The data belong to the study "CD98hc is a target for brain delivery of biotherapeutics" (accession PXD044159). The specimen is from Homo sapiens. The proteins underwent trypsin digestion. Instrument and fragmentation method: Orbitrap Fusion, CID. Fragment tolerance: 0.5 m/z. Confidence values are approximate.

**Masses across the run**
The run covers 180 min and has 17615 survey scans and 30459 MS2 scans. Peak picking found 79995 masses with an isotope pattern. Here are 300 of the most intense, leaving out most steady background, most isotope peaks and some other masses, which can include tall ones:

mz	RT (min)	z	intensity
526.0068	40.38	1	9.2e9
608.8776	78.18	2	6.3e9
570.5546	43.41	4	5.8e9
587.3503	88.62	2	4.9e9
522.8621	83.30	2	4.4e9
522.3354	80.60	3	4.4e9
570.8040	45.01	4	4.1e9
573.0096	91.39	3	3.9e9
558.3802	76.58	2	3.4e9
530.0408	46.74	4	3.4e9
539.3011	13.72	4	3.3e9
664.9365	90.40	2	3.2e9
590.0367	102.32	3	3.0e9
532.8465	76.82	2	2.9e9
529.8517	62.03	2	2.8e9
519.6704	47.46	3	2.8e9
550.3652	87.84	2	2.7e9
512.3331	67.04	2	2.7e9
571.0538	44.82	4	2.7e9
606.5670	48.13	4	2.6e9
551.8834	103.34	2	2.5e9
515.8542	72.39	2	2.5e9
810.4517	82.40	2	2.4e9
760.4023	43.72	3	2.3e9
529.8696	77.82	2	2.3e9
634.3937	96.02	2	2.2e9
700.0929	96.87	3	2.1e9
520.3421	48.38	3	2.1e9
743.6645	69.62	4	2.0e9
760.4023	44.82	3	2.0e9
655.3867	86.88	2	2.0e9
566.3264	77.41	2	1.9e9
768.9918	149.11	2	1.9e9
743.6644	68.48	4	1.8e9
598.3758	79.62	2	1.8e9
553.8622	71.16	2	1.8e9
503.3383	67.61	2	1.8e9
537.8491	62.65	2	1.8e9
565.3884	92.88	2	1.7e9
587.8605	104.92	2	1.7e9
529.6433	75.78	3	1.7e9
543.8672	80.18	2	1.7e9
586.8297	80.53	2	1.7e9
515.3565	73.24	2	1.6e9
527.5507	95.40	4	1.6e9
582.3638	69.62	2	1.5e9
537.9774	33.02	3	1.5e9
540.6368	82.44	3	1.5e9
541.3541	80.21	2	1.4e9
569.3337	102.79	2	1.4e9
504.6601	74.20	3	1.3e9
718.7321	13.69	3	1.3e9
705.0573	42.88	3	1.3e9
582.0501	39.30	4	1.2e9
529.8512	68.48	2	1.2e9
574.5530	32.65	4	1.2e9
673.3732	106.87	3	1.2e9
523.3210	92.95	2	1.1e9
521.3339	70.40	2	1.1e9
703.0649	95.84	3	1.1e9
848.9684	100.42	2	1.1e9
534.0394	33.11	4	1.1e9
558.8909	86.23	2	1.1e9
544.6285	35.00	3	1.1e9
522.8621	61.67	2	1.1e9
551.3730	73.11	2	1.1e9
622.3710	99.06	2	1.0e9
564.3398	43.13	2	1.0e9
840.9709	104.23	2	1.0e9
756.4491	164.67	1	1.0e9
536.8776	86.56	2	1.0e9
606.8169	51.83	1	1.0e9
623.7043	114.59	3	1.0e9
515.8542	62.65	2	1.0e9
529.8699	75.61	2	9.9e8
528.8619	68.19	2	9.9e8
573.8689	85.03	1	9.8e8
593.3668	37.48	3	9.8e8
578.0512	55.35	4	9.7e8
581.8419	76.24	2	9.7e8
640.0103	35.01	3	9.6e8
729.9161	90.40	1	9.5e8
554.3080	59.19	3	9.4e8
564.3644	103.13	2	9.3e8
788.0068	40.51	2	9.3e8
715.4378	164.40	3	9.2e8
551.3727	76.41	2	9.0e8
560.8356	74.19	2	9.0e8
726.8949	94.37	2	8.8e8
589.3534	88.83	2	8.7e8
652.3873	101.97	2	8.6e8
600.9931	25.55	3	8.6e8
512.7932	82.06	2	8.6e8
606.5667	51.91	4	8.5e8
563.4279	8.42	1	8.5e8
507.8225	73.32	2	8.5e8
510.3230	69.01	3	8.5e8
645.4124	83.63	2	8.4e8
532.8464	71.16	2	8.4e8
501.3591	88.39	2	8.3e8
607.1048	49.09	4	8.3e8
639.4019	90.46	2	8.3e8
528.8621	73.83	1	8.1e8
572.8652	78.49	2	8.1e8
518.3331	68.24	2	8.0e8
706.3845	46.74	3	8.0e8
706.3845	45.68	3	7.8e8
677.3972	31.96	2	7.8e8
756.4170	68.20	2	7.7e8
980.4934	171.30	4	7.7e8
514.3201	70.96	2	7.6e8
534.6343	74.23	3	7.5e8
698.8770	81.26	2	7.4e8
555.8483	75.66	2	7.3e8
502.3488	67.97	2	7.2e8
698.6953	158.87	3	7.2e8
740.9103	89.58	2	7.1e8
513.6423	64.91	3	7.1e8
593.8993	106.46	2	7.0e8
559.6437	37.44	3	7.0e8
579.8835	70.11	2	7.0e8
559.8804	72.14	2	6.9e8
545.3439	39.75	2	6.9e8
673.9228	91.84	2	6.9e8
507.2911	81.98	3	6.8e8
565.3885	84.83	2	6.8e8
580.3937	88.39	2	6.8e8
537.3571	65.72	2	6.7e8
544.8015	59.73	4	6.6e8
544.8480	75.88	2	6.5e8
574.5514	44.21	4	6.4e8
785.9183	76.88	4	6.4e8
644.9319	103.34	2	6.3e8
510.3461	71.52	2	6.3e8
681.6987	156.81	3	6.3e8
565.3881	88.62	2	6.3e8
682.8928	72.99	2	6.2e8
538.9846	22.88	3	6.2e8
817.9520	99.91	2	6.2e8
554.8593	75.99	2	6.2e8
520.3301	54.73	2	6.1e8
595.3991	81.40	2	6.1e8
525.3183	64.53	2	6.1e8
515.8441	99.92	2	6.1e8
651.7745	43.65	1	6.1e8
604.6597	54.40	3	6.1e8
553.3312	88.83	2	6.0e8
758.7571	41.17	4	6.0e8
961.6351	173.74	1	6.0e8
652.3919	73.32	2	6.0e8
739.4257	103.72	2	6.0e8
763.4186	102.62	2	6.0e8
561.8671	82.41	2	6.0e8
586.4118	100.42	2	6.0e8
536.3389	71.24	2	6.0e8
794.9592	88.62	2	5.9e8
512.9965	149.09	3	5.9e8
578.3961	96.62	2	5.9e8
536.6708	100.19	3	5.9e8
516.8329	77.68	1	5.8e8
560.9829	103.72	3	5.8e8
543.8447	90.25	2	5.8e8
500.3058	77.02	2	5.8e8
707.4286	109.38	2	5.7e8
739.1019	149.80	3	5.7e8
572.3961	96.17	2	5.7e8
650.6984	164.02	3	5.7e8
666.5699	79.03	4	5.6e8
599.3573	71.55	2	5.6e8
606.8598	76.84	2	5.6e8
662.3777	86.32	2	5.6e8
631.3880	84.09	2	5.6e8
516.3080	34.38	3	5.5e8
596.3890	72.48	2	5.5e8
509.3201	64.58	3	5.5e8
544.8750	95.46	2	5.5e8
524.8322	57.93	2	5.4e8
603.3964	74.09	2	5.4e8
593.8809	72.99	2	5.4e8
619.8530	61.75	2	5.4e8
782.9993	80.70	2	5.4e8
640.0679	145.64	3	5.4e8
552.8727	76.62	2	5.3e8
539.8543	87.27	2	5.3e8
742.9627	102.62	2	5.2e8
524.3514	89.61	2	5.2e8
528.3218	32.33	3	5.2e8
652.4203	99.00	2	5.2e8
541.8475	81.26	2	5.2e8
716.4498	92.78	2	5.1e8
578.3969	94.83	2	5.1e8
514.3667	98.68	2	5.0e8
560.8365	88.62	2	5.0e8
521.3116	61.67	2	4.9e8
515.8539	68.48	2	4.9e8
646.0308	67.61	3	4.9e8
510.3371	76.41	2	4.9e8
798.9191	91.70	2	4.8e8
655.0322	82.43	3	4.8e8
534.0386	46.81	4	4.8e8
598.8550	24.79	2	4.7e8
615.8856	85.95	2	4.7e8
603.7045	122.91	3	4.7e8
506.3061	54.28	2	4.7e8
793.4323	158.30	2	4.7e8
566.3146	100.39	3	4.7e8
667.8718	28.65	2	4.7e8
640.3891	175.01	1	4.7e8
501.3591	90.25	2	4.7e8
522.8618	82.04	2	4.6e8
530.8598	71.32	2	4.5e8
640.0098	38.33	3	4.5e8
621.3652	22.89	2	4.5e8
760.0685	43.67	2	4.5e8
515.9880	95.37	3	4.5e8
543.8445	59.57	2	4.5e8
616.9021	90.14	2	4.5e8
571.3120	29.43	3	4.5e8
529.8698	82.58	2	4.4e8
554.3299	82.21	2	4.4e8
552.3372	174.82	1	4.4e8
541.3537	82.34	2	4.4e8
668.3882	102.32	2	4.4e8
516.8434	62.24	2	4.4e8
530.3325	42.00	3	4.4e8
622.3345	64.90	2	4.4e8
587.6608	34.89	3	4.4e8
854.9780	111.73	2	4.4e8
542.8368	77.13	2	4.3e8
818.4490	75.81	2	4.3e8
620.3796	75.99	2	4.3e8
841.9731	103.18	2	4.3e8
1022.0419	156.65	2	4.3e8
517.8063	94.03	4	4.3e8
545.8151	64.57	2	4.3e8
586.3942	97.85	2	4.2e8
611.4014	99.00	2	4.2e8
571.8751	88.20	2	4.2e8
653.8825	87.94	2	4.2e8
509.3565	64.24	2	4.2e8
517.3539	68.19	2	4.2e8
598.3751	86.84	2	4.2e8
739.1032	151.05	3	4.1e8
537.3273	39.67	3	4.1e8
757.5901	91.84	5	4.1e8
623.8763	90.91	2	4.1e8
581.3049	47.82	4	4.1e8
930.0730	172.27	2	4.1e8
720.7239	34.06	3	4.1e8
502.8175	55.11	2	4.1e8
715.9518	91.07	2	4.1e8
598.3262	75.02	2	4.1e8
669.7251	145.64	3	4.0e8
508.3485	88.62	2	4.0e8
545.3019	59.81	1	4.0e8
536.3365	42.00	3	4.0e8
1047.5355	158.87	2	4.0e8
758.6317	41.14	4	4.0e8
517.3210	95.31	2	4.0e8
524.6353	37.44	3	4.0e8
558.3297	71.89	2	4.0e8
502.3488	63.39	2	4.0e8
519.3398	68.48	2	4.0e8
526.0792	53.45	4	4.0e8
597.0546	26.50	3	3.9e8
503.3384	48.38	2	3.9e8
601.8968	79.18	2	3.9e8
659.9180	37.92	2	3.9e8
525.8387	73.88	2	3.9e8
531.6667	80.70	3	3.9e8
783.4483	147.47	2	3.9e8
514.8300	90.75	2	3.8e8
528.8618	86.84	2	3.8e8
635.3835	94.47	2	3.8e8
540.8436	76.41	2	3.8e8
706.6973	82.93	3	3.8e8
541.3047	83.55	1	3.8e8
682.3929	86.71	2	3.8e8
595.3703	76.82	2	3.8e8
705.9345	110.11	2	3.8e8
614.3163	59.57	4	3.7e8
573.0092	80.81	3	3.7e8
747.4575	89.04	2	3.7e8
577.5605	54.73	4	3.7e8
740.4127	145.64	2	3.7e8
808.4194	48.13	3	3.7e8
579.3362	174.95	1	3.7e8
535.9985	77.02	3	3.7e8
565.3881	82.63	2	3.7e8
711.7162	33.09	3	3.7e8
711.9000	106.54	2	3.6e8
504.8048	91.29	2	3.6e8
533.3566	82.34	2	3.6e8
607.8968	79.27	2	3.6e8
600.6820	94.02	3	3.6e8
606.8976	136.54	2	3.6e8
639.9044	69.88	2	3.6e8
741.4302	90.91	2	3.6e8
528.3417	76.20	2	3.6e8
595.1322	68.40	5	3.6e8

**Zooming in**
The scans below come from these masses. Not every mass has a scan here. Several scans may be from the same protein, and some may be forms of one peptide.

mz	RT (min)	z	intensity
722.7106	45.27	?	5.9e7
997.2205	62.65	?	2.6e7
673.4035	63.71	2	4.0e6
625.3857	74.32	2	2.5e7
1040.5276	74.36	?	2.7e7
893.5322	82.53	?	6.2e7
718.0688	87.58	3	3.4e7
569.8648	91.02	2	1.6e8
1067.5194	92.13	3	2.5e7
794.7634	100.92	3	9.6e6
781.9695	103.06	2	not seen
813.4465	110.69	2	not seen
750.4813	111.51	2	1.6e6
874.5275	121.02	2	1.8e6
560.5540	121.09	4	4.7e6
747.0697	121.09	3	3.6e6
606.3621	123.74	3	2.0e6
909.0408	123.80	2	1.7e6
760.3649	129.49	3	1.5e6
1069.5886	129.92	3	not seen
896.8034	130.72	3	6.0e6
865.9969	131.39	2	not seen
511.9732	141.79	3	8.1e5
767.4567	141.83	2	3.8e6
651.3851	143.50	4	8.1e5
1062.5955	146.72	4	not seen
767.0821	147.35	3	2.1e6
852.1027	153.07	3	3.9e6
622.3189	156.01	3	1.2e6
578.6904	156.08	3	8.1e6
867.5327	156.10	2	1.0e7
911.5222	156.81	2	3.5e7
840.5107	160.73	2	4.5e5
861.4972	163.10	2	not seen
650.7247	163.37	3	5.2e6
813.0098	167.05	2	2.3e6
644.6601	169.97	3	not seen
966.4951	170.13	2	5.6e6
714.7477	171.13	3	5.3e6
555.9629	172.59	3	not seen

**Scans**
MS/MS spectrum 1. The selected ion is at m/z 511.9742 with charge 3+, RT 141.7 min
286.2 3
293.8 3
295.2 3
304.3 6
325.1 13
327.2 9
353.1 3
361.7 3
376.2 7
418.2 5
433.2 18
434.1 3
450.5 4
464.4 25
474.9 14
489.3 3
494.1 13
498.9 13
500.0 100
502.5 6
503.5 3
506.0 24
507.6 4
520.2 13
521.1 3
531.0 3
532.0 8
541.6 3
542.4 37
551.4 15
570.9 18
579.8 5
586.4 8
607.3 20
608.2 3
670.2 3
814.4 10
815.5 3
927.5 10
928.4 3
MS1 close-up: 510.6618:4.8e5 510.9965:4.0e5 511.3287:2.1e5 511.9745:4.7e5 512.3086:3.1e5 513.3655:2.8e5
Proposed peptide: (tmt)-WLLDGISSGK(tmt)
Certainty: confident
From: Palmdelphin (PALMD, Q9NP74)
Fragment matches: 304.3 (y4^2); 376.2 (y1); 433.2 (y2); 434.1 (y2 isotope); 464.4 (b6^2); 498.9 (b7-H2O^2); 506.0 (parent-H2O^3); 520.2 (y3); 521.1 (y3 isotope); 542.4 (b8-H2O^2); 551.4 (b8^2); 570.9 (b9-H2O^2); 579.8 (b9^2); 607.3 (y4); 608.2 (y4 isotope); 814.4 (b5); 815.5 (b5 isotope); 927.5 (b6); 928.4 (b6 isotope)

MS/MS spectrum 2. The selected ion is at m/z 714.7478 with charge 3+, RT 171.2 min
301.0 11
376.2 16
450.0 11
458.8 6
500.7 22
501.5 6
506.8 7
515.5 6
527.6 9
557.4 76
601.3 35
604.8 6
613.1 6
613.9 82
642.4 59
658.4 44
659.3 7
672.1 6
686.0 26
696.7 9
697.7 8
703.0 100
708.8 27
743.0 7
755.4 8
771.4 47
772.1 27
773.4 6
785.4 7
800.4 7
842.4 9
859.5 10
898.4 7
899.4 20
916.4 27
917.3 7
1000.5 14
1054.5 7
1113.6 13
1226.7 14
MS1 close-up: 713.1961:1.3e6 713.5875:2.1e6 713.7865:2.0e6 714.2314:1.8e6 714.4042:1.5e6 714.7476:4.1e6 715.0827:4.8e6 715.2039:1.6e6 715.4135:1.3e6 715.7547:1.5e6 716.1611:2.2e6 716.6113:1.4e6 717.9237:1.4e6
Proposed peptide: (tmt)-LPVGGFAELIGSNGPQK(tmt)
Certainty: confident
From: NEDD4-like E3 ubiquitin-protein ligase WWP2 (WWP2, O00308)
Fragment matches: 376.2 (y1); 458.8 (y7^2); 500.7 (b8^2); 515.5 (y8^2); 557.4 (b9^2); 601.3 (y3); 604.8 (b10-H2O^2); 613.9 (b10^2); 642.4 (b11^2); 658.4 (y4); 659.3 (y4 isotope); 672.1 (y11^2); 686.0 (b12^2); 708.8 (parent-H2O^3); 743.0 (b13^2); 755.4 (y5-NH3); 771.4 (b14^2); 800.4 (b6); 842.4 (y6-NH3); 859.5 (y6); 898.4 (y7-H2O); 899.4 (y7-NH3); 916.4 (y7); 917.3 (y7 isotope); 1000.5 (b8); 1113.6 (b9); 1226.7 (b10)

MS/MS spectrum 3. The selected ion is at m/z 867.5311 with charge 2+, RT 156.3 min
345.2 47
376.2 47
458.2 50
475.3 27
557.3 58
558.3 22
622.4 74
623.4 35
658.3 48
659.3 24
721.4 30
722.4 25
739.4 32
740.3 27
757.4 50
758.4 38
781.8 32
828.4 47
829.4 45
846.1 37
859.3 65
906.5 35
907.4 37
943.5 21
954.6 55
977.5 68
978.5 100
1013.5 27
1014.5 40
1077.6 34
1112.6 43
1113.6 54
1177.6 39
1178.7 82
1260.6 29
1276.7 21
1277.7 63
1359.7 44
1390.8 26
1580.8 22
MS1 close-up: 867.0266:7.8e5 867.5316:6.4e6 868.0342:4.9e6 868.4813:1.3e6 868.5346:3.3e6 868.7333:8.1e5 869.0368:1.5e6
Proposed peptide: (tmt)-DIVTVANAVFVK(tmt)
Certainty: confident
From: Glia-derived nexin (SERPINE2, P07093)
Fragment matches: 345.2 (b1); 376.2 (y1); 458.2 (b2); 475.3 (y2); 557.3 (b3); 558.3 (b3 isotope); 622.4 (y3); 623.4 (y3 isotope); 658.3 (b4); 659.3 (b4 isotope); 721.4 (y4); 739.4 (b5-H2O); 757.4 (b5); 828.4 (b6); 906.5 (y6); 977.5 (y7); 1013.5 (b8); 1112.6 (b9); 1177.6 (y9); 1276.7 (y10)

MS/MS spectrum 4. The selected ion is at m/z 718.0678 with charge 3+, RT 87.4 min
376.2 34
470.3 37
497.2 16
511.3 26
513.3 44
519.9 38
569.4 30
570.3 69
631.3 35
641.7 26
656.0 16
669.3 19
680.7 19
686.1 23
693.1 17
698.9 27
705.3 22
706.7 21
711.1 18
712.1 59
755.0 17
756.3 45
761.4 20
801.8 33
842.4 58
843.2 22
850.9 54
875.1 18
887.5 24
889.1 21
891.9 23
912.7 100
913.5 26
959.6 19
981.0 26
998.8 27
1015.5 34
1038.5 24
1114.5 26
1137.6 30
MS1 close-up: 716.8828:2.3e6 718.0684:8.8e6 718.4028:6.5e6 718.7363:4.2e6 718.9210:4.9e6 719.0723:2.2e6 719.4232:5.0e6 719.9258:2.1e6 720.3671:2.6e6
Proposed peptide: (tmt)-ISSNPNPVVQMSVGHK(tmt)
Certainty: confident
From: Extended synaptotagmin-2 (ESYT2, A0FGR8)
Fragment matches: 376.2 (y1); 513.3 (y2); 519.9 (b8^2); 569.4 (b9^2); 570.3 (y3); 631.3 (b4); 656.0 (y10^2); 669.3 (y4); 698.9 (b11^2); 712.1 (parent-H2O^3); 756.3 (y5); 761.4 (y12^2); 842.4 (b6); 843.2 (b6 isotope); 887.5 (y6); 889.1 (b15^2); 1015.5 (y7); 1038.5 (b8); 1114.5 (y8); 1137.6 (b9)

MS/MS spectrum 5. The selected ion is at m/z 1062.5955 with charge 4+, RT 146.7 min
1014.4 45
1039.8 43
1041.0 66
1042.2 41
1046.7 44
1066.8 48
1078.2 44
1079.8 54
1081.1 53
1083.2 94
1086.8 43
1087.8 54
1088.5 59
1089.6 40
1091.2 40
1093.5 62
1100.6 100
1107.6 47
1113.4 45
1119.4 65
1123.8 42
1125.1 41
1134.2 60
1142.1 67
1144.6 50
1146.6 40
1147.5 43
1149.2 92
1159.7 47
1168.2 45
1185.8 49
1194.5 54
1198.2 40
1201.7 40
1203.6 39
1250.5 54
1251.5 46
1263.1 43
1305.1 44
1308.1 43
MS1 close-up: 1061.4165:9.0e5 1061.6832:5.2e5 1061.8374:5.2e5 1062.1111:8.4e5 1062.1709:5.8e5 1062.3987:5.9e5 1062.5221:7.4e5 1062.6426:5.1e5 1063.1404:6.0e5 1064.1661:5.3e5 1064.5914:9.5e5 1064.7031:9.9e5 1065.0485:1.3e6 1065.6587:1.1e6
Proposed peptide: no confident match

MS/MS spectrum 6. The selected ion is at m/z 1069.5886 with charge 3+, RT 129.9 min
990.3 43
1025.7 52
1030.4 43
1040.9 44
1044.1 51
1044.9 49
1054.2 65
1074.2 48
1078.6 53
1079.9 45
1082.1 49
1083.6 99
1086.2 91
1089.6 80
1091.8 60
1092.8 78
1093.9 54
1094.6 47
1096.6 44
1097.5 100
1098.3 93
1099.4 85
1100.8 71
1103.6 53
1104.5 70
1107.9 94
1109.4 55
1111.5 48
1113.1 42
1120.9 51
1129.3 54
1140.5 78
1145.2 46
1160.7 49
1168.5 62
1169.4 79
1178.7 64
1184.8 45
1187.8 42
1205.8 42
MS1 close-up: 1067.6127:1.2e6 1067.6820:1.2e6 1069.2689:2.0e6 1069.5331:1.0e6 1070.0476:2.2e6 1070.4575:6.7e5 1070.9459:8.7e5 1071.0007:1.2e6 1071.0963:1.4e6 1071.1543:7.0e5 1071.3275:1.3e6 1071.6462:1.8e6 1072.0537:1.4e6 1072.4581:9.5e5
Proposed peptide: no reliable match

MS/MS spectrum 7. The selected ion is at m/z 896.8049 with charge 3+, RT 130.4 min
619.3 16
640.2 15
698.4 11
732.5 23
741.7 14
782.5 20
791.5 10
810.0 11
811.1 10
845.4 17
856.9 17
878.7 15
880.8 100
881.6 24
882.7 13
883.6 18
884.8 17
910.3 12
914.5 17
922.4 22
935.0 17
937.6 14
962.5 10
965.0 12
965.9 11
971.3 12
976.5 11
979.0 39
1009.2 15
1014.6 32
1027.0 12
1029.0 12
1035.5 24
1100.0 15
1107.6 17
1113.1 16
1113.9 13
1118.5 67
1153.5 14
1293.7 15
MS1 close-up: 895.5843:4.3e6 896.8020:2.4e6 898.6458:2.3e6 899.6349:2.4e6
Proposed peptide: (tmt)-QTWTVQNNGHSVMMLLENK(tmt)
Certainty: confident
From: Carbonic anhydrase 4 (CA4, P22748)
Fragment matches: 619.3 (y3); 698.4 (b10^2); 732.5 (y4); 782.5 (b12-H2O^2); 791.5 (b12^2); 845.4 (b5 or y5); 856.9 (b13^2); 922.4 (b14^2 or y14^2); 976.5 (y6); 979.0 (b15^2); 1035.5 (b16^2); 1100.0 (b17^2); 1107.6 (y7); 1293.7 (y9)

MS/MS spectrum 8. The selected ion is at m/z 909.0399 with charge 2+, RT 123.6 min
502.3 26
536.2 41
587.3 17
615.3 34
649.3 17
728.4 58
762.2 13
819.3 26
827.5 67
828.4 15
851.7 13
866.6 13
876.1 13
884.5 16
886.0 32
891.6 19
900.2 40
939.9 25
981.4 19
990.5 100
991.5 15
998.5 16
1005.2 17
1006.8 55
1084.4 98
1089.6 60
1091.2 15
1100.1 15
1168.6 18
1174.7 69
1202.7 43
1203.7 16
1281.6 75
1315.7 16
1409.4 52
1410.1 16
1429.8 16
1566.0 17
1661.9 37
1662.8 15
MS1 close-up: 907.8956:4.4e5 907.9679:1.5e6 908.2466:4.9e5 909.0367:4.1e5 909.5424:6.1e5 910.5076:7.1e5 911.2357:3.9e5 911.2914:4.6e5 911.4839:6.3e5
Proposed peptide: (tmt)-SANILVGNGLIC(cam)K(tmt)
Certainty: confident
From: Tyrosine-protein kinase Fyn (FYN, P06241)
Fragment matches: 502.3 (b3); 536.2 (y2); 587.3 (a4); 615.3 (b4); 649.3 (y3); 728.4 (b5); 819.3 (y5); 827.5 (b6); 828.4 (b6 isotope); 884.5 (b7); 900.2 (parent-H2O^2); 990.5 (y7); 991.5 (y7 isotope); 998.5 (b8); 1089.6 (y8); 1168.6 (b10); 1202.7 (y9); 1203.7 (y9 isotope); 1281.6 (b11); 1315.7 (y10); 1429.8 (y11)

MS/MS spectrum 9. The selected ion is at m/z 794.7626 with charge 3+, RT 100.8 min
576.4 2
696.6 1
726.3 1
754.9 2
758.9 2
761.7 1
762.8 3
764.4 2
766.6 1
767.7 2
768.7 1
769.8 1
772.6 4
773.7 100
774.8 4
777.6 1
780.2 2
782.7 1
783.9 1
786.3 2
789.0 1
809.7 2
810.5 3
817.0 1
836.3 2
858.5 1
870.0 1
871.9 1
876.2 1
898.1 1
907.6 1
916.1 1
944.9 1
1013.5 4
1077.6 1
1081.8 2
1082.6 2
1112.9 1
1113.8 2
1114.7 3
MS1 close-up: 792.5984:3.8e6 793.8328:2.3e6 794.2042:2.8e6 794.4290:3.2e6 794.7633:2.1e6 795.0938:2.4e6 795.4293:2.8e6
Proposed peptide: no reliable match

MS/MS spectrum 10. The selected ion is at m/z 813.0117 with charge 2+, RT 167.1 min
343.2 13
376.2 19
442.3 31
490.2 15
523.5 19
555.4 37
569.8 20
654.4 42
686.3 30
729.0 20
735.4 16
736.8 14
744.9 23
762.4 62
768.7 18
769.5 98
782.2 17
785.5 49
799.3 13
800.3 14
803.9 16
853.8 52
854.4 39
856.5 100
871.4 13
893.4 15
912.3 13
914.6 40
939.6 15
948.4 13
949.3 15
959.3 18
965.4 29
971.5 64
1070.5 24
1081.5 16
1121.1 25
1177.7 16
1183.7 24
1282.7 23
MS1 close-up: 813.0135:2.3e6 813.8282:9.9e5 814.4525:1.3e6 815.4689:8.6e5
Proposed peptide: (tmt)-LVLVN(deam)AVYFK(tmt)
Certainty: confident
From: Glia-derived nexin (SERPINE2, P07093) (or a close relative)
Fragment matches: 343.2 (b1); 376.2 (y1); 442.3 (b2); 523.5 (y2); 555.4 (b3); 654.4 (b4); 686.3 (y3); 769.5 (b5); 785.5 (y4); 803.9 (parent-H2O^2); 856.5 (y5); 939.6 (b7); 971.5 (y6); 1070.5 (y7); 1183.7 (y8); 1282.7 (y9)

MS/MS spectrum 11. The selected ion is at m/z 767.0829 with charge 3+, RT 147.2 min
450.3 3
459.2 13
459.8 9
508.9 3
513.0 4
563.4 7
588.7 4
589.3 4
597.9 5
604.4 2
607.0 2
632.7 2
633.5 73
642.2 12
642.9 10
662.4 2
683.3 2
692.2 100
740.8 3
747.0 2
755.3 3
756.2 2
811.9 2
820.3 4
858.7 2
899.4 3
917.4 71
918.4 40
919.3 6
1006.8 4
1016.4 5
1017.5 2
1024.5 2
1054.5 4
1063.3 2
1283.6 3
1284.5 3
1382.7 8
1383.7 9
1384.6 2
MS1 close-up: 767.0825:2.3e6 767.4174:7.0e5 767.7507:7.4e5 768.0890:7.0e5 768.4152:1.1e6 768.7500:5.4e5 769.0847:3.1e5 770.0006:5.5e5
Proposed peptide: (tmt)-LYIQNYTSAVPGTC(cam)LTIR
Certainty: fairly confident
From: Sorting nexin-27 (SNX27, Q96L92)
Fragment matches: 459.2 (y8^2); 508.9 (y9^2); 633.5 (b9-H2O^2); 642.2 (b9^2); 662.4 (y5); 692.2 (b10^2); 820.3 (y7); 917.4 (y8); 918.4 (y8 isotope); 1016.4 (y9); 1017.5 (y9 isotope); 1024.5 (b6); 1063.3 (b17^2); 1283.6 (b9); 1284.5 (b9 isotope); 1382.7 (b10)

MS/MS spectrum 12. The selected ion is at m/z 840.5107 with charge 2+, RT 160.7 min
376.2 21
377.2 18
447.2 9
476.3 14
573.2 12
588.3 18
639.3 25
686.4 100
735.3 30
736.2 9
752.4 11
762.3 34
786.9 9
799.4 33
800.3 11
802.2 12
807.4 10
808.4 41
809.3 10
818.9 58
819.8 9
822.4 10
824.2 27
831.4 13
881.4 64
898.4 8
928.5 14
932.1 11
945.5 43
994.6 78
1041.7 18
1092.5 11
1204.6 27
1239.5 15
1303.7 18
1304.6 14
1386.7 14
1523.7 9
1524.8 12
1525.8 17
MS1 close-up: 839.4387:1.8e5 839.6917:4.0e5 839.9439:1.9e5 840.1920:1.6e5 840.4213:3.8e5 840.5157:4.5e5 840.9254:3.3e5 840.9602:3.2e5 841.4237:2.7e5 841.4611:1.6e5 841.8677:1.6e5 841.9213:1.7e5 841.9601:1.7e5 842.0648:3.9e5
Proposed peptide: (tmt)-FVYLELPAAAK(tmt)
Certainty: confident
From: Reelin (RELN, P78509)
Fragment matches: 376.2 (y1); 377.2 (b1); 447.2 (y2); 476.3 (b2); 639.3 (b3); 686.4 (y5); 752.4 (b4); 799.4 (y6); 800.3 (y6 isotope); 831.4 (parent-H2O^2); 881.4 (b5); 928.5 (y7); 994.6 (b6); 1041.7 (y8); 1204.6 (y9); 1303.7 (y10)

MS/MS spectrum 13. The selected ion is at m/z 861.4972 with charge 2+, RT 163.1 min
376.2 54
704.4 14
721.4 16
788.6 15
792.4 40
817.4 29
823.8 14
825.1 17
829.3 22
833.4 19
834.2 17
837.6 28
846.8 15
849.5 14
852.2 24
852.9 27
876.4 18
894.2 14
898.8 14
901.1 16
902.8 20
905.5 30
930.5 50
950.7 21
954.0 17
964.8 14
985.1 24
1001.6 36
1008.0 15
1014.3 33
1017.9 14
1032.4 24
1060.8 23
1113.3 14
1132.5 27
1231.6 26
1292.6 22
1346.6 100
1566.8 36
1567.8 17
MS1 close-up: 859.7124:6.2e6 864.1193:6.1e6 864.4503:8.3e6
Proposed peptide: (tmt)-SLNC(cam)IIAMVDK(tmt)
Certainty: fairly confident
From: Inositol polyphosphate 4-phosphatase type II (INPP4B, O15327)
Fragment matches: 376.2 (y1); 704.4 (b4 or y4-NH3); 721.4 (y4); 792.4 (y5); 817.4 (b5); 905.5 (y6); 930.5 (b6); 1001.6 (b7); 1132.5 (b8); 1231.6 (b9); 1292.6 (y9); 1346.6 (b10)

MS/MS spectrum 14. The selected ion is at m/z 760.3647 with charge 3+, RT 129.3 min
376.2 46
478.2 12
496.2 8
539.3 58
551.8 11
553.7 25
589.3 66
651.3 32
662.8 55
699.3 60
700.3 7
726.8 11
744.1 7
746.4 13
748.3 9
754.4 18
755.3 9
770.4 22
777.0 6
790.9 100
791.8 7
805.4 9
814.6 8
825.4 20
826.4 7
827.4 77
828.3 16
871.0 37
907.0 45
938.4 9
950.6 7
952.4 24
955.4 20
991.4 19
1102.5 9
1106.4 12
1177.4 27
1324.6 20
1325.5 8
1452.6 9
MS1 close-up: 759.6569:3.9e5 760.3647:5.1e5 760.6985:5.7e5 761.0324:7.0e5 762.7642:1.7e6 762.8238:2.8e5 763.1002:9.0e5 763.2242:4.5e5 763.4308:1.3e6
Proposed peptide: (tmt)-FC(cam)NPGWDAFQGAC(cam)YK(tmt)
Certainty: confident
From: Brevican core protein (BCAN, Q96GW7)
Fragment matches: 376.2 (y1); 478.2 (y6^2); 496.2 (b6^2); 539.3 (y2); 551.8 (y7^2); 553.7 (b7^2); 589.3 (b8^2); 651.3 (b3); 662.8 (b9^2); 699.3 (y3); 700.3 (y3 isotope); 726.8 (b10^2); 746.4 (b11-H2O^2); 748.3 (b4); 754.4 (parent-H2O^3); 770.4 (y4); 790.9 (b12^2); 805.4 (b5); 814.6 (y12^2); 827.4 (y5); 828.3 (y5 isotope); 871.0 (b13^2); 938.4 (y6-NH3); 952.4 (b14^2 or y14^2); 955.4 (y6); 991.4 (b6); 1102.5 (y7); 1106.4 (b7); 1177.4 (b8); 1324.6 (b9); 1325.5 (b9 isotope); 1452.6 (b10)

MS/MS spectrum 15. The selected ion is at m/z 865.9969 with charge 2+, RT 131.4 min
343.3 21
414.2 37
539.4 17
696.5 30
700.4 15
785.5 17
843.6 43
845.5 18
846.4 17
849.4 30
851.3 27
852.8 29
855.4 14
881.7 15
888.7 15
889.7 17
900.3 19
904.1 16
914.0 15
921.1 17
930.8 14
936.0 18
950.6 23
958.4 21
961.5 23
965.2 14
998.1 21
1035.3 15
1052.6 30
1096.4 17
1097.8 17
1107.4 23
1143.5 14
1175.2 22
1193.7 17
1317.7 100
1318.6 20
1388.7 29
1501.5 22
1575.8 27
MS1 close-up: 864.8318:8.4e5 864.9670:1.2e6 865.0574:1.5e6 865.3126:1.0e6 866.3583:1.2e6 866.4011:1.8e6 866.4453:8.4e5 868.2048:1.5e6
Proposed peptide: (tmt)-LAPITYPQGLAMAR
Certainty: tentative
From: Ras-related C3 botulinum toxin substrate 3 (RAC3, P60763), if the peptide is right
Fragment matches: 343.3 (b1); 414.2 (b2); 843.6 (y8); 1107.4 (y10); 1317.7 (y12); 1318.6 (y12 isotope); 1388.7 (y13)

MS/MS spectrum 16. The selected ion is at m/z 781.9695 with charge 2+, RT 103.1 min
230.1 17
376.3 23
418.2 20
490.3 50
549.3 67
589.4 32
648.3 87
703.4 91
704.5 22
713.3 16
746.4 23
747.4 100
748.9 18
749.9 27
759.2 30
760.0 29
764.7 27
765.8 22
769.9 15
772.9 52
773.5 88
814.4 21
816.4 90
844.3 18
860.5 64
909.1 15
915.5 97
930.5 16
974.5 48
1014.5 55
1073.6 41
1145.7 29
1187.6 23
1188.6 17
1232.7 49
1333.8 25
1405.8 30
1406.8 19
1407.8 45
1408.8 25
Proposed peptide: (tmt)-TSMVVLNVNK(tmt)
Certainty: confident
From: Supervillin (SVIL, O95425)
Fragment matches: 376.3 (y1); 418.2 (b2); 490.3 (y2); 549.3 (b3); 589.4 (y3); 648.3 (b4); 703.4 (y4); 704.5 (y4 isotope); 747.4 (b5); 772.9 (parent-H2O^2); 816.4 (y5); 860.5 (b6); 915.5 (y6); 974.5 (b7); 1014.5 (y7); 1073.6 (b8); 1145.7 (y8); 1187.6 (b9); 1188.6 (b9 isotope); 1232.7 (y9)

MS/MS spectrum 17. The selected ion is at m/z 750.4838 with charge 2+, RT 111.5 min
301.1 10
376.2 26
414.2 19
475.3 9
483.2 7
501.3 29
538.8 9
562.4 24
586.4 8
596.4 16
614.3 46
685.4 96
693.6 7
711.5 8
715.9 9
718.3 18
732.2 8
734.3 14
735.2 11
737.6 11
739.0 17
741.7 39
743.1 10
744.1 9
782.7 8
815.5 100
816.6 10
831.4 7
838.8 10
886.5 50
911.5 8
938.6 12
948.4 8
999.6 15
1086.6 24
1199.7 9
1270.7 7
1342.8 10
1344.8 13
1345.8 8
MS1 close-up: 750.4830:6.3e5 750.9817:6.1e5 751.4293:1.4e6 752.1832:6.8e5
Proposed peptide: (tmt)-ALSIAPGVSVK(tmt)
Certainty: confident
From: WD repeat-containing protein 17 (WDR17, Q8IZU2)
Fragment matches: 301.1 (b1); 376.2 (y1); 414.2 (b2); 475.3 (y2); 483.2 (b3-H2O); 501.3 (b3); 562.4 (y3); 586.4 (a4); 596.4 (b4-H2O); 614.3 (b4); 685.4 (b5); 718.3 (y5); 741.7 (parent-H2O^2); 815.5 (y6); 816.6 (y6 isotope); 886.5 (y7); 938.6 (b8); 999.6 (y8); 1086.6 (y9); 1199.7 (y10)

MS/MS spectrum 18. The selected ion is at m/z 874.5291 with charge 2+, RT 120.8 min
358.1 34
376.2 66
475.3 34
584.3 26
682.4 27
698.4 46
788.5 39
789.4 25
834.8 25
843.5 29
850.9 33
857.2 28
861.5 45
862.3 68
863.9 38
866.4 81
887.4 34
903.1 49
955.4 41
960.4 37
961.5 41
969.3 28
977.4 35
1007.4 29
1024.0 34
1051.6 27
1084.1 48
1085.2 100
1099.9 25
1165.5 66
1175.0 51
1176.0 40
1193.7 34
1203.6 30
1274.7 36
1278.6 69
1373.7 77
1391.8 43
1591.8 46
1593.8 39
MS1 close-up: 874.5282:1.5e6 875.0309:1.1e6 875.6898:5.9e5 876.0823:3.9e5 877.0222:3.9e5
Proposed peptide: (tmt)-QILNYVNQAVK(tmt)
Certainty: confident
From: Rho guanine nucleotide exchange factor 12 (ARHGEF12, Q9NZN5)
Fragment matches: 358.1 (b1); 376.2 (y1); 475.3 (y2); 584.3 (b3); 698.4 (b4); 788.5 (y5); 789.4 (y5 isotope); 843.5 (b5-H2O); 861.5 (b5); 887.4 (y6); 960.4 (b6)

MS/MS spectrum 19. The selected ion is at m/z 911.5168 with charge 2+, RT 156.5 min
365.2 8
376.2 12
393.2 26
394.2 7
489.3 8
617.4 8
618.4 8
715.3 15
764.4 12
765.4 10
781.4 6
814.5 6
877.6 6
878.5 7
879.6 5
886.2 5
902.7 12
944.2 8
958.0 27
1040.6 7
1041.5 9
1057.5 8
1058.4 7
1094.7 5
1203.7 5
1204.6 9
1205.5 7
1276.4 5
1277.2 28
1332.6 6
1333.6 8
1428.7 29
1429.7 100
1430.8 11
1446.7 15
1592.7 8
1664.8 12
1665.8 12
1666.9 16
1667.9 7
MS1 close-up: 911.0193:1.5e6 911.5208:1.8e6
Proposed peptide: (tmt)-YPGAYYIFQIK(tmt) isolated at M+1
Certainty: doubtful
Lower-ranked matches: (tmt)-YPGAYYIFQ(deam)IK(tmt), doubtful
From: Fibulin-5 (FBLN5, Q9UBX5), if the peptide is right
Fragment matches under the best match: 365.2 (a1); 376.2 (y1); 393.2 (b1); 394.2 (b1 isotope); 489.3 (y2); 617.4 (y3); 618.4 (b4); 715.3 (y10^2); 764.4 (y4); 781.4 (b5); 877.6 (y5); 1040.6 (y6); 1057.5 (b7); 1203.7 (y7); 1204.6 (b8); 1205.5 (b8 isotope); 1332.6 (b9); 1428.7 (y10)

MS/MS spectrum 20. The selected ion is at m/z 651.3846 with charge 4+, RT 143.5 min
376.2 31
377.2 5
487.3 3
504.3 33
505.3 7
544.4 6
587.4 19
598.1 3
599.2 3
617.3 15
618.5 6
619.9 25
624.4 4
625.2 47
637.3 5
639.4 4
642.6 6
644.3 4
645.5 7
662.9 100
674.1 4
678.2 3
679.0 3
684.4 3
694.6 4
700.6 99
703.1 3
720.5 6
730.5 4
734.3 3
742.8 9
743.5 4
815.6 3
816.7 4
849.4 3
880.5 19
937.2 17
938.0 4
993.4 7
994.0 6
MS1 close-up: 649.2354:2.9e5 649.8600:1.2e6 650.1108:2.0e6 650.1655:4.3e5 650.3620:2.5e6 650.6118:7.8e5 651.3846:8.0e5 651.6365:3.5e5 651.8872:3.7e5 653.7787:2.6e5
Proposed peptide: (tmt)-K(tmt)DPQGNGTVAGFELLLQK(tmt)
Certainty: confident
From: Growth arrest-specific protein 7 (GAS7, O60861)
Fragment matches: 376.2 (y1); 377.2 (y1 isotope); 504.3 (y2); 505.3 (y2 isotope); 587.4 (b1); 617.3 (y3); 618.5 (y3 isotope); 619.9 (b8-H2O^2); 624.4 (y9^2); 674.1 (y10^2); 684.4 (b2-H2O); 730.5 (y4); 742.8 (b11^2); 880.5 (b13^2); 937.2 (b14^2)

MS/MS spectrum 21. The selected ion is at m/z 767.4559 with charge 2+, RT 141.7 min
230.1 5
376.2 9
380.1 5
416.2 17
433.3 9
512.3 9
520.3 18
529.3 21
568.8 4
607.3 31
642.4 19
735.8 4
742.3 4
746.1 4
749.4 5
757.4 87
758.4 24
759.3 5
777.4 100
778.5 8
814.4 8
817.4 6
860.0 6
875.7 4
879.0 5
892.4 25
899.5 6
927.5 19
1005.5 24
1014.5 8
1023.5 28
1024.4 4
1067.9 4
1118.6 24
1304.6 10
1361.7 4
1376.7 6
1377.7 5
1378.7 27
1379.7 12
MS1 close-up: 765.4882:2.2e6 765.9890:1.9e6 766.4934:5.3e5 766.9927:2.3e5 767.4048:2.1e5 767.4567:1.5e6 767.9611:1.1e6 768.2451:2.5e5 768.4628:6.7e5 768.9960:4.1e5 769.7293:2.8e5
The same neutral mass as scan 1, in a different charge state and at about the same time. Recurring here: that scan's b5, b6, y1, y2, y3 and y4.
Proposed peptide: (tmt)-WLLDGISSGK(tmt)
Certainty: confident
From: Palmdelphin (PALMD, Q9NP74)
Fragment matches: 376.2 (y1); 416.2 (b1); 433.3 (y2); 512.3 (b2-NH3); 520.3 (y3); 529.3 (b2); 607.3 (y4); 642.4 (b3); 757.4 (b4); 777.4 (y6); 778.5 (y6 isotope); 814.4 (b5); 892.4 (y7); 899.5 (a6); 927.5 (b6); 1005.5 (y8); 1014.5 (b7); 1118.6 (y9)

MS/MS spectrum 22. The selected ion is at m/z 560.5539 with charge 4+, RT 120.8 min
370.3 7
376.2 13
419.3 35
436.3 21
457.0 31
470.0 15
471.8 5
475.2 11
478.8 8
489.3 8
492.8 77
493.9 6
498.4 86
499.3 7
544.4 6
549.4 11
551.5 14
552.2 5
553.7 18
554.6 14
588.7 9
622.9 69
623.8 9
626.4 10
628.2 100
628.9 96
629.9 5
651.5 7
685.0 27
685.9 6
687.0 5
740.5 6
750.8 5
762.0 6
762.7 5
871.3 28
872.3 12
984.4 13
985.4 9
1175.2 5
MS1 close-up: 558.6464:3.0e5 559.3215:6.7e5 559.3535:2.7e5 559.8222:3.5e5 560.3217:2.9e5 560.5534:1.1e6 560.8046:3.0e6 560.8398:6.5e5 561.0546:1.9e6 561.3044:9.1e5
Proposed peptide: FHISPTGMIMEGAQLHIK(tmt)
Certainty: confident
From: Platelet endothelial cell adhesion molecule (PECAM1, P16284)
Fragment matches: 376.2 (y1); 419.3 (y9^3); 436.3 (b8^2); 457.0 (y10^3); 470.0 (y6^2); 489.3 (y2); 492.8 (b9^2); 498.4 (y7^2); 549.4 (b10-H2O^2); 622.9 (b11^2); 626.4 (y3); 628.2 (y9^2); 651.5 (b12^2); 685.0 (y10^2); 740.5 (b7); 871.3 (b8); 872.3 (b8 isotope); 984.4 (b9); 985.4 (b9 isotope)

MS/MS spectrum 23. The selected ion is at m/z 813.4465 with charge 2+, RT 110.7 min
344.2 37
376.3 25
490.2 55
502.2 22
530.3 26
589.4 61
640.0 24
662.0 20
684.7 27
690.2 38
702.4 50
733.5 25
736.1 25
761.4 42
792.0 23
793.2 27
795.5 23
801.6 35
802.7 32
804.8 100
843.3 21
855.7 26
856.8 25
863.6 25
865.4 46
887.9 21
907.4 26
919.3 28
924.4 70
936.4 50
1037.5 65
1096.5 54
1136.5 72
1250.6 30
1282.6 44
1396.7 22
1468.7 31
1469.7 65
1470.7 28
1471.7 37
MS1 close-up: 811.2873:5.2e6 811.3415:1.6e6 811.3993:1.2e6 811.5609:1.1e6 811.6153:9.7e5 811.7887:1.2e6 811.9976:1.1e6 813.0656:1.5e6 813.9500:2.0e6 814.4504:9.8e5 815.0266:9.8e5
Proposed peptide: (tmt)-NWC(cam)AYIVNK(tmt)
Certainty: confident
From: EMILIN-2 (EMILIN2, Q9BXX0)
Fragment matches: 344.2 (b1); 376.3 (y1); 490.2 (y2); 502.2 (a2); 530.3 (b2); 589.4 (y3); 690.2 (b3); 702.4 (y4); 761.4 (b4); 804.8 (parent-H2O^2); 865.4 (y5); 907.4 (b5-NH3); 924.4 (b5); 936.4 (y6); 1037.5 (b6); 1096.5 (y7); 1136.5 (b7); 1250.6 (b8); 1282.6 (y8)

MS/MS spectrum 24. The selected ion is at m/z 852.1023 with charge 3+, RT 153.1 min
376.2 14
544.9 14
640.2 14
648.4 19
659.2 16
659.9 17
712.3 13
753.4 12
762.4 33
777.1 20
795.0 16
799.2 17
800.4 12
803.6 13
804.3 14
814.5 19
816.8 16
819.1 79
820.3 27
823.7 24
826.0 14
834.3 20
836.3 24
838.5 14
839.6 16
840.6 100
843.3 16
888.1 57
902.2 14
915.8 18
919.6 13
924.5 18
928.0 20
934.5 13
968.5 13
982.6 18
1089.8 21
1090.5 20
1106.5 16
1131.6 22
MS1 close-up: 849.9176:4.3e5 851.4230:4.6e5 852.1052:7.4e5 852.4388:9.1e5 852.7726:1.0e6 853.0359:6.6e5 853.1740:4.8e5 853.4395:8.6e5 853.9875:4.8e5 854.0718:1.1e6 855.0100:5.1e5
Proposed peptide: (tmt)-LGNGQFGEVWMGTWNGNTK(tmt)
Certainty: fairly confident
From: Tyrosine-protein kinase Fyn (FYN, P06241)
Fragment matches: 376.2 (y1); 648.4 (y4); 659.2 (b10^2); 712.3 (y10^2); 762.4 (y5); 795.0 (b13-H2O^2); 804.3 (b13^2); 888.1 (b14-H2O^2); 982.6 (b16^2); 1090.5 (b18^2); 1106.5 (y8 or y18^2); 1131.6 (b9)

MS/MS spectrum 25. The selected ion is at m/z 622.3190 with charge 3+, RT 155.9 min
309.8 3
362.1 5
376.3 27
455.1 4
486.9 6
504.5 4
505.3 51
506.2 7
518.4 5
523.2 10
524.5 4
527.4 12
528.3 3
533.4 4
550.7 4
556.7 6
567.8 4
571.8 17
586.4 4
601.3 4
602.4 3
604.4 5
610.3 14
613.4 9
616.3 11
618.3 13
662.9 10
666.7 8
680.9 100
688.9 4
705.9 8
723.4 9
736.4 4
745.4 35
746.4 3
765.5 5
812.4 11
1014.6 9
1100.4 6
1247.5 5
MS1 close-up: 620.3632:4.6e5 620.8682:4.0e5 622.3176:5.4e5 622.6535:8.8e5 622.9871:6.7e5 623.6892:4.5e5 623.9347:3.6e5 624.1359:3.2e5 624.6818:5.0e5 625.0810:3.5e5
Proposed peptide: HMWPFIC(cam)QFIEK(tmt)
Certainty: confident
From: Extended synaptotagmin-2 (ESYT2, A0FGR8)
Fragment matches: 309.8 (y3^2); 376.3 (y1); 455.1 (b3); 486.9 (b7^2); 505.3 (y2); 506.2 (y2 isotope); 518.4 (y6-H2O^2); 527.4 (y6^2); 550.7 (b8^2); 601.3 (y3-NH3); 616.3 (parent-H2O^3); 618.3 (y3); 680.9 (b10^2); 705.9 (y9^2); 736.4 (b11-H2O^2); 745.4 (b11^2); 765.5 (y4); 812.4 (b6); 1100.4 (b8); 1247.5 (b9)

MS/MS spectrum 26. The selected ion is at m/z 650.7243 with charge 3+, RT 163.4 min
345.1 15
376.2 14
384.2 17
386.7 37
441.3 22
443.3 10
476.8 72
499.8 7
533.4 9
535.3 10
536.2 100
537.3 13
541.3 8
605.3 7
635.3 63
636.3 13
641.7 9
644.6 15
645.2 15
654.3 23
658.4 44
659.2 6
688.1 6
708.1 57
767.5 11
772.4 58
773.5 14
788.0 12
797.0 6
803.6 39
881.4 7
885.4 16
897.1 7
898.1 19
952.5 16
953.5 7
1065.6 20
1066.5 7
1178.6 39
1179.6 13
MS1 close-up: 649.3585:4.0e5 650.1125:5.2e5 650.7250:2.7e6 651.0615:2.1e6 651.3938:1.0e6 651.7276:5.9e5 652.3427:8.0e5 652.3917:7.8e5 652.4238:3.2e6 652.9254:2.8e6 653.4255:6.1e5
Proposed peptide: (tmt)-DPVILNALLHVC(cam)K(tmt)
Certainty: confident
From: VPS35 endosomal protein-sorting factor-like (VPS35L, Q7Z3J2)
Fragment matches: 345.1 (b1); 376.2 (y1); 384.2 (b5^2); 386.7 (y4^2); 441.3 (b6^2); 443.3 (y5^2); 476.8 (b7^2); 499.8 (y6^2); 533.4 (b8^2); 535.3 (y7^2); 536.2 (y2); 537.3 (y2 isotope); 541.3 (b3); 635.3 (y3); 654.3 (b4); 658.4 (b10^2); 708.1 (b11^2); 767.5 (b5); 772.4 (y4); 773.5 (y4 isotope); 788.0 (b12^2); 803.6 (y12^2); 881.4 (b6); 885.4 (y5); 952.5 (b7); 953.5 (b7 isotope); 1065.6 (b8); 1066.5 (b8 isotope); 1178.6 (b9); 1179.6 (b9 isotope)

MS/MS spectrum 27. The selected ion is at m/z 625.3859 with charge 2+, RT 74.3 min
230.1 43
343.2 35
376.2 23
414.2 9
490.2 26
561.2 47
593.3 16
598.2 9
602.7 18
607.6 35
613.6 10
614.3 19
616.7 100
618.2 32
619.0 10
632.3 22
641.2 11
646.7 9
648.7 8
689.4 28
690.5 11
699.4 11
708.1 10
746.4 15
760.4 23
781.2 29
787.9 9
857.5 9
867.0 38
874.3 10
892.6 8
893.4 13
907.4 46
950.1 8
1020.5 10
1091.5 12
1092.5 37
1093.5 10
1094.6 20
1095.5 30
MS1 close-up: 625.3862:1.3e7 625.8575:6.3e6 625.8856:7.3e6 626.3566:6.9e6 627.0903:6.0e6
Proposed peptide: (tmt)-LAM(ox)ELAK(tmt)
Certainty: fairly confident
From: Meiosis-specific nuclear structural protein 1 (MNS1, Q8NEH6)
Fragment matches: 343.2 (b1); 376.2 (y1); 414.2 (b2); 561.2 (b3); 616.7 (parent-H2O^2); 689.4 (y4); 690.5 (y4 isotope); 874.3 (b6); 907.4 (y6)

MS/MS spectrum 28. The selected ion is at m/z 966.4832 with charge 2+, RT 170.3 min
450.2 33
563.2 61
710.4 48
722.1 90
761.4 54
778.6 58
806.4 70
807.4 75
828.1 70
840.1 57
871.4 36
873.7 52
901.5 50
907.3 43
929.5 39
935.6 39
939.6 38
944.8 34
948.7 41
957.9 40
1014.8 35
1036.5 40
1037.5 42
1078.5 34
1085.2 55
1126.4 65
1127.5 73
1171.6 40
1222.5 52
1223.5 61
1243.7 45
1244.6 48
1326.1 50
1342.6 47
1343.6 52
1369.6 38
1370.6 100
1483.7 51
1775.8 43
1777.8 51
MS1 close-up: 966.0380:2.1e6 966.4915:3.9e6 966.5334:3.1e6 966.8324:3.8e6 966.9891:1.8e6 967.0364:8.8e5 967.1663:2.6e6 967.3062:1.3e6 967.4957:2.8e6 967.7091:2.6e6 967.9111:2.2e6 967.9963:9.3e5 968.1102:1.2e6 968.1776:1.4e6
Proposed peptide: (tmt)-GYLFWTEWGQYPR
Certainty: confident
From: Prolow-density lipoprotein receptor-related protein 1 (LRP1, Q07954)
Fragment matches: 450.2 (b2); 563.2 (y4 or b3); 710.4 (b4); 806.4 (y6); 1036.5 (y8); 1126.4 (b7); 1222.5 (y9); 1369.6 (y10 or b9)

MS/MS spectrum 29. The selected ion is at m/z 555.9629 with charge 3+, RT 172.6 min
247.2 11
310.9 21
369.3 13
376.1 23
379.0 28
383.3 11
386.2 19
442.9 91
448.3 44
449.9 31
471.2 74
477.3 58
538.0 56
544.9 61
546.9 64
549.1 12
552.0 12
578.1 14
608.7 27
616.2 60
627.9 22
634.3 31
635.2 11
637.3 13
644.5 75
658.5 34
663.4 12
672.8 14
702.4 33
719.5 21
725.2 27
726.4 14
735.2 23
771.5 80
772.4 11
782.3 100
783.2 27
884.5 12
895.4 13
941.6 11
Proposed peptide: unidentified

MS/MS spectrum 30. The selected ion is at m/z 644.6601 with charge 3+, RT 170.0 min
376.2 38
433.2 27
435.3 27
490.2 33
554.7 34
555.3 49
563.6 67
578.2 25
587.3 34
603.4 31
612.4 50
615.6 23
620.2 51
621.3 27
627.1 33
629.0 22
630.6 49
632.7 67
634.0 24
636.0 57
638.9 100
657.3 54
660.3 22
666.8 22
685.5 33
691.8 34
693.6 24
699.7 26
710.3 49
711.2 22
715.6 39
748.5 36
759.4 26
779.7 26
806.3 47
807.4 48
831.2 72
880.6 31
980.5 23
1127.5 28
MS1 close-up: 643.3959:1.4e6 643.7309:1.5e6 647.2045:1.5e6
Proposed peptide: (tmt)-GYLFWTEWGQYPR
Certainty: fairly confident
From: Prolow-density lipoprotein receptor-related protein 1 (LRP1, Q07954)
Fragment matches: 435.3 (y3); 490.2 (b6-H2O^2); 620.2 (y5); 621.3 (y5 isotope); 638.9 (parent-H2O^3); 657.3 (b8^2); 685.5 (y10^2 or b9^2); 710.3 (b4); 711.2 (b4 isotope); 806.3 (y6); 831.2 (b11^2)

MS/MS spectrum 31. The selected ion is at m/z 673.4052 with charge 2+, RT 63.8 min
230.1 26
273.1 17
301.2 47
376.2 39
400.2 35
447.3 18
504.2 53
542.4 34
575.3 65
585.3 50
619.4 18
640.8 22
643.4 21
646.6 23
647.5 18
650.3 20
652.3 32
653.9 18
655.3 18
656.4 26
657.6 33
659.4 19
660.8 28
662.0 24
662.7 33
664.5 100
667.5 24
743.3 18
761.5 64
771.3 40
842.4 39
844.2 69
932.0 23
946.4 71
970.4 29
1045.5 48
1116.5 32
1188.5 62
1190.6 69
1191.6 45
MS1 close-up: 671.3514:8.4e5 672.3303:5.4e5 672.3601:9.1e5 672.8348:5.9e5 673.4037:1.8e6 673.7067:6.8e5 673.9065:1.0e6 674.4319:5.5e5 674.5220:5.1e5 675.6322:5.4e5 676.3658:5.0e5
Proposed peptide: (tmt)-AVGQWAGAK(tmt)
Certainty: confident
From: GH3 domain-containing protein (GHDC, Q8N2G8)
Fragment matches: 273.1 (a1); 301.2 (b1); 376.2 (y1); 400.2 (b2); 447.3 (y2); 504.2 (y3); 575.3 (y4); 585.3 (b4); 664.5 (parent-H2O^2); 743.3 (a5 or y5-H2O); 761.5 (y5); 771.3 (b5); 842.4 (b6); 946.4 (y7); 970.4 (b8); 1045.5 (y8)

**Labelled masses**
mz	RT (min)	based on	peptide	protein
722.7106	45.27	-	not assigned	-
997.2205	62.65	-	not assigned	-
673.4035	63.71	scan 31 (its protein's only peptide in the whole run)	(tmt)-AVGQWAGAK(tmt)	GHDC (rests on one peptide)
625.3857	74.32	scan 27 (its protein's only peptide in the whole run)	(tmt)-LAM(ox)ELAK(tmt)	MNS1 (rests on one peptide)
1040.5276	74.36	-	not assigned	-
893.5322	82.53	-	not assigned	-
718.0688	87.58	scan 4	(tmt)-ISSNPNPVVQMSVGHK(tmt)	ESYT2
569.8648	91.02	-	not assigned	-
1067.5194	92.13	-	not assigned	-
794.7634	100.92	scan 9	not assigned	-
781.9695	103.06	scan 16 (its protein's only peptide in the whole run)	(tmt)-TSMVVLNVNK(tmt)	SVIL (rests on one peptide)
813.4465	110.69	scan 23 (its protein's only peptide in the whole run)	(tmt)-NWC(cam)AYIVNK(tmt)	EMILIN2 (rests on one peptide)
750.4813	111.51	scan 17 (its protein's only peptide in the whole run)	(tmt)-ALSIAPGVSVK(tmt)	WDR17 (rests on one peptide)
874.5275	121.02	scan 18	(tmt)-QILNYVNQAVK(tmt)	ARHGEF12
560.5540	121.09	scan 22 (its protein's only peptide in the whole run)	FHISPTGMIMEGAQLHIK(tmt)	PECAM1 (rests on one peptide)
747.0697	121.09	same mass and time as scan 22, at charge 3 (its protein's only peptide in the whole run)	FHISPTGMIMEGAQLHIK(tmt)	PECAM1 (rests on one peptide)
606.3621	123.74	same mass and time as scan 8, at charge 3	(tmt)-SANILVGNGLIC(cam)K(tmt)	FYN
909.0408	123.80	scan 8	(tmt)-SANILVGNGLIC(cam)K(tmt)	FYN
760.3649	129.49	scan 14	(tmt)-FC(cam)NPGWDAFQGAC(cam)YK(tmt)	BCAN
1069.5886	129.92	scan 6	not assigned	-
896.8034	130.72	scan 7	(tmt)-QTWTVQNNGHSVMMLLENK(tmt)	CA4
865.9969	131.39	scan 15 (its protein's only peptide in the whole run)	(tmt)-LAPITYPQGLAMAR (uncertain)	RAC3, if the peptide is right (rests on one peptide)
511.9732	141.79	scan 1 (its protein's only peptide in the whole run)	(tmt)-WLLDGISSGK(tmt)	PALMD (rests on one peptide)
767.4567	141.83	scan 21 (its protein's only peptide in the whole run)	(tmt)-WLLDGISSGK(tmt)	PALMD (rests on one peptide)
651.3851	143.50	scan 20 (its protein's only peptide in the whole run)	(tmt)-K(tmt)DPQGNGTVAGFELLLQK(tmt)	GAS7 (rests on one peptide)
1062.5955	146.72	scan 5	not assigned	-
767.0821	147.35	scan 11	(tmt)-LYIQNYTSAVPGTC(cam)LTIR	SNX27
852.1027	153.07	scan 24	(tmt)-LGNGQFGEVWMGTWNGNTK(tmt)	FYN
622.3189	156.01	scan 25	HMWPFIC(cam)QFIEK(tmt)	ESYT2
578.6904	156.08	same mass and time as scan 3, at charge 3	(tmt)-DIVTVANAVFVK(tmt)	SERPINE2
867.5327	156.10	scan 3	(tmt)-DIVTVANAVFVK(tmt)	SERPINE2
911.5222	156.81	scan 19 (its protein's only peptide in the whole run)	(tmt)-YPGAYYIFQIK(tmt) isolated at M+1 (only a guess)	FBLN5, if the peptide is right (rests on one peptide)
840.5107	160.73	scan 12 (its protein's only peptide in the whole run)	(tmt)-FVYLELPAAAK(tmt)	RELN (rests on one peptide)
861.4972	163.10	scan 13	(tmt)-SLNC(cam)IIAMVDK(tmt)	INPP4B
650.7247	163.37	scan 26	(tmt)-DPVILNALLHVC(cam)K(tmt)	VPS35L
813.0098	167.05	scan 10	(tmt)-LVLVN(deam)AVYFK(tmt)	SERPINE2 (or a close relative)
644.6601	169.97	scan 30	(tmt)-GYLFWTEWGQYPR	LRP1
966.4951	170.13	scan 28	(tmt)-GYLFWTEWGQYPR	LRP1
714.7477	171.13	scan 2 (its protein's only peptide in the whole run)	(tmt)-LPVGGFAELIGSNGPQK(tmt)	WWP2 (rests on one peptide)
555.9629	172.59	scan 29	not assigned	-

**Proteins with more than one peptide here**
- Scans 3 and 10: 2 peptides of Glia-derived nexin (SERPINE2, P07093). These scans cover residues 106-117 and 181-190 of its 398 residues. 1 of the peptides could also come from a close relative.
- Scans 4 and 25: 2 peptides of Extended synaptotagmin-2 (ESYT2, A0FGR8). These scans cover residues 204-215 and 554-569 of its 921 residues.
- Scans 8 and 24: 2 peptides of Tyrosine-protein kinase Fyn (FYN, P06241). These scans cover residues 277-295 and 393-405 of its 537 residues.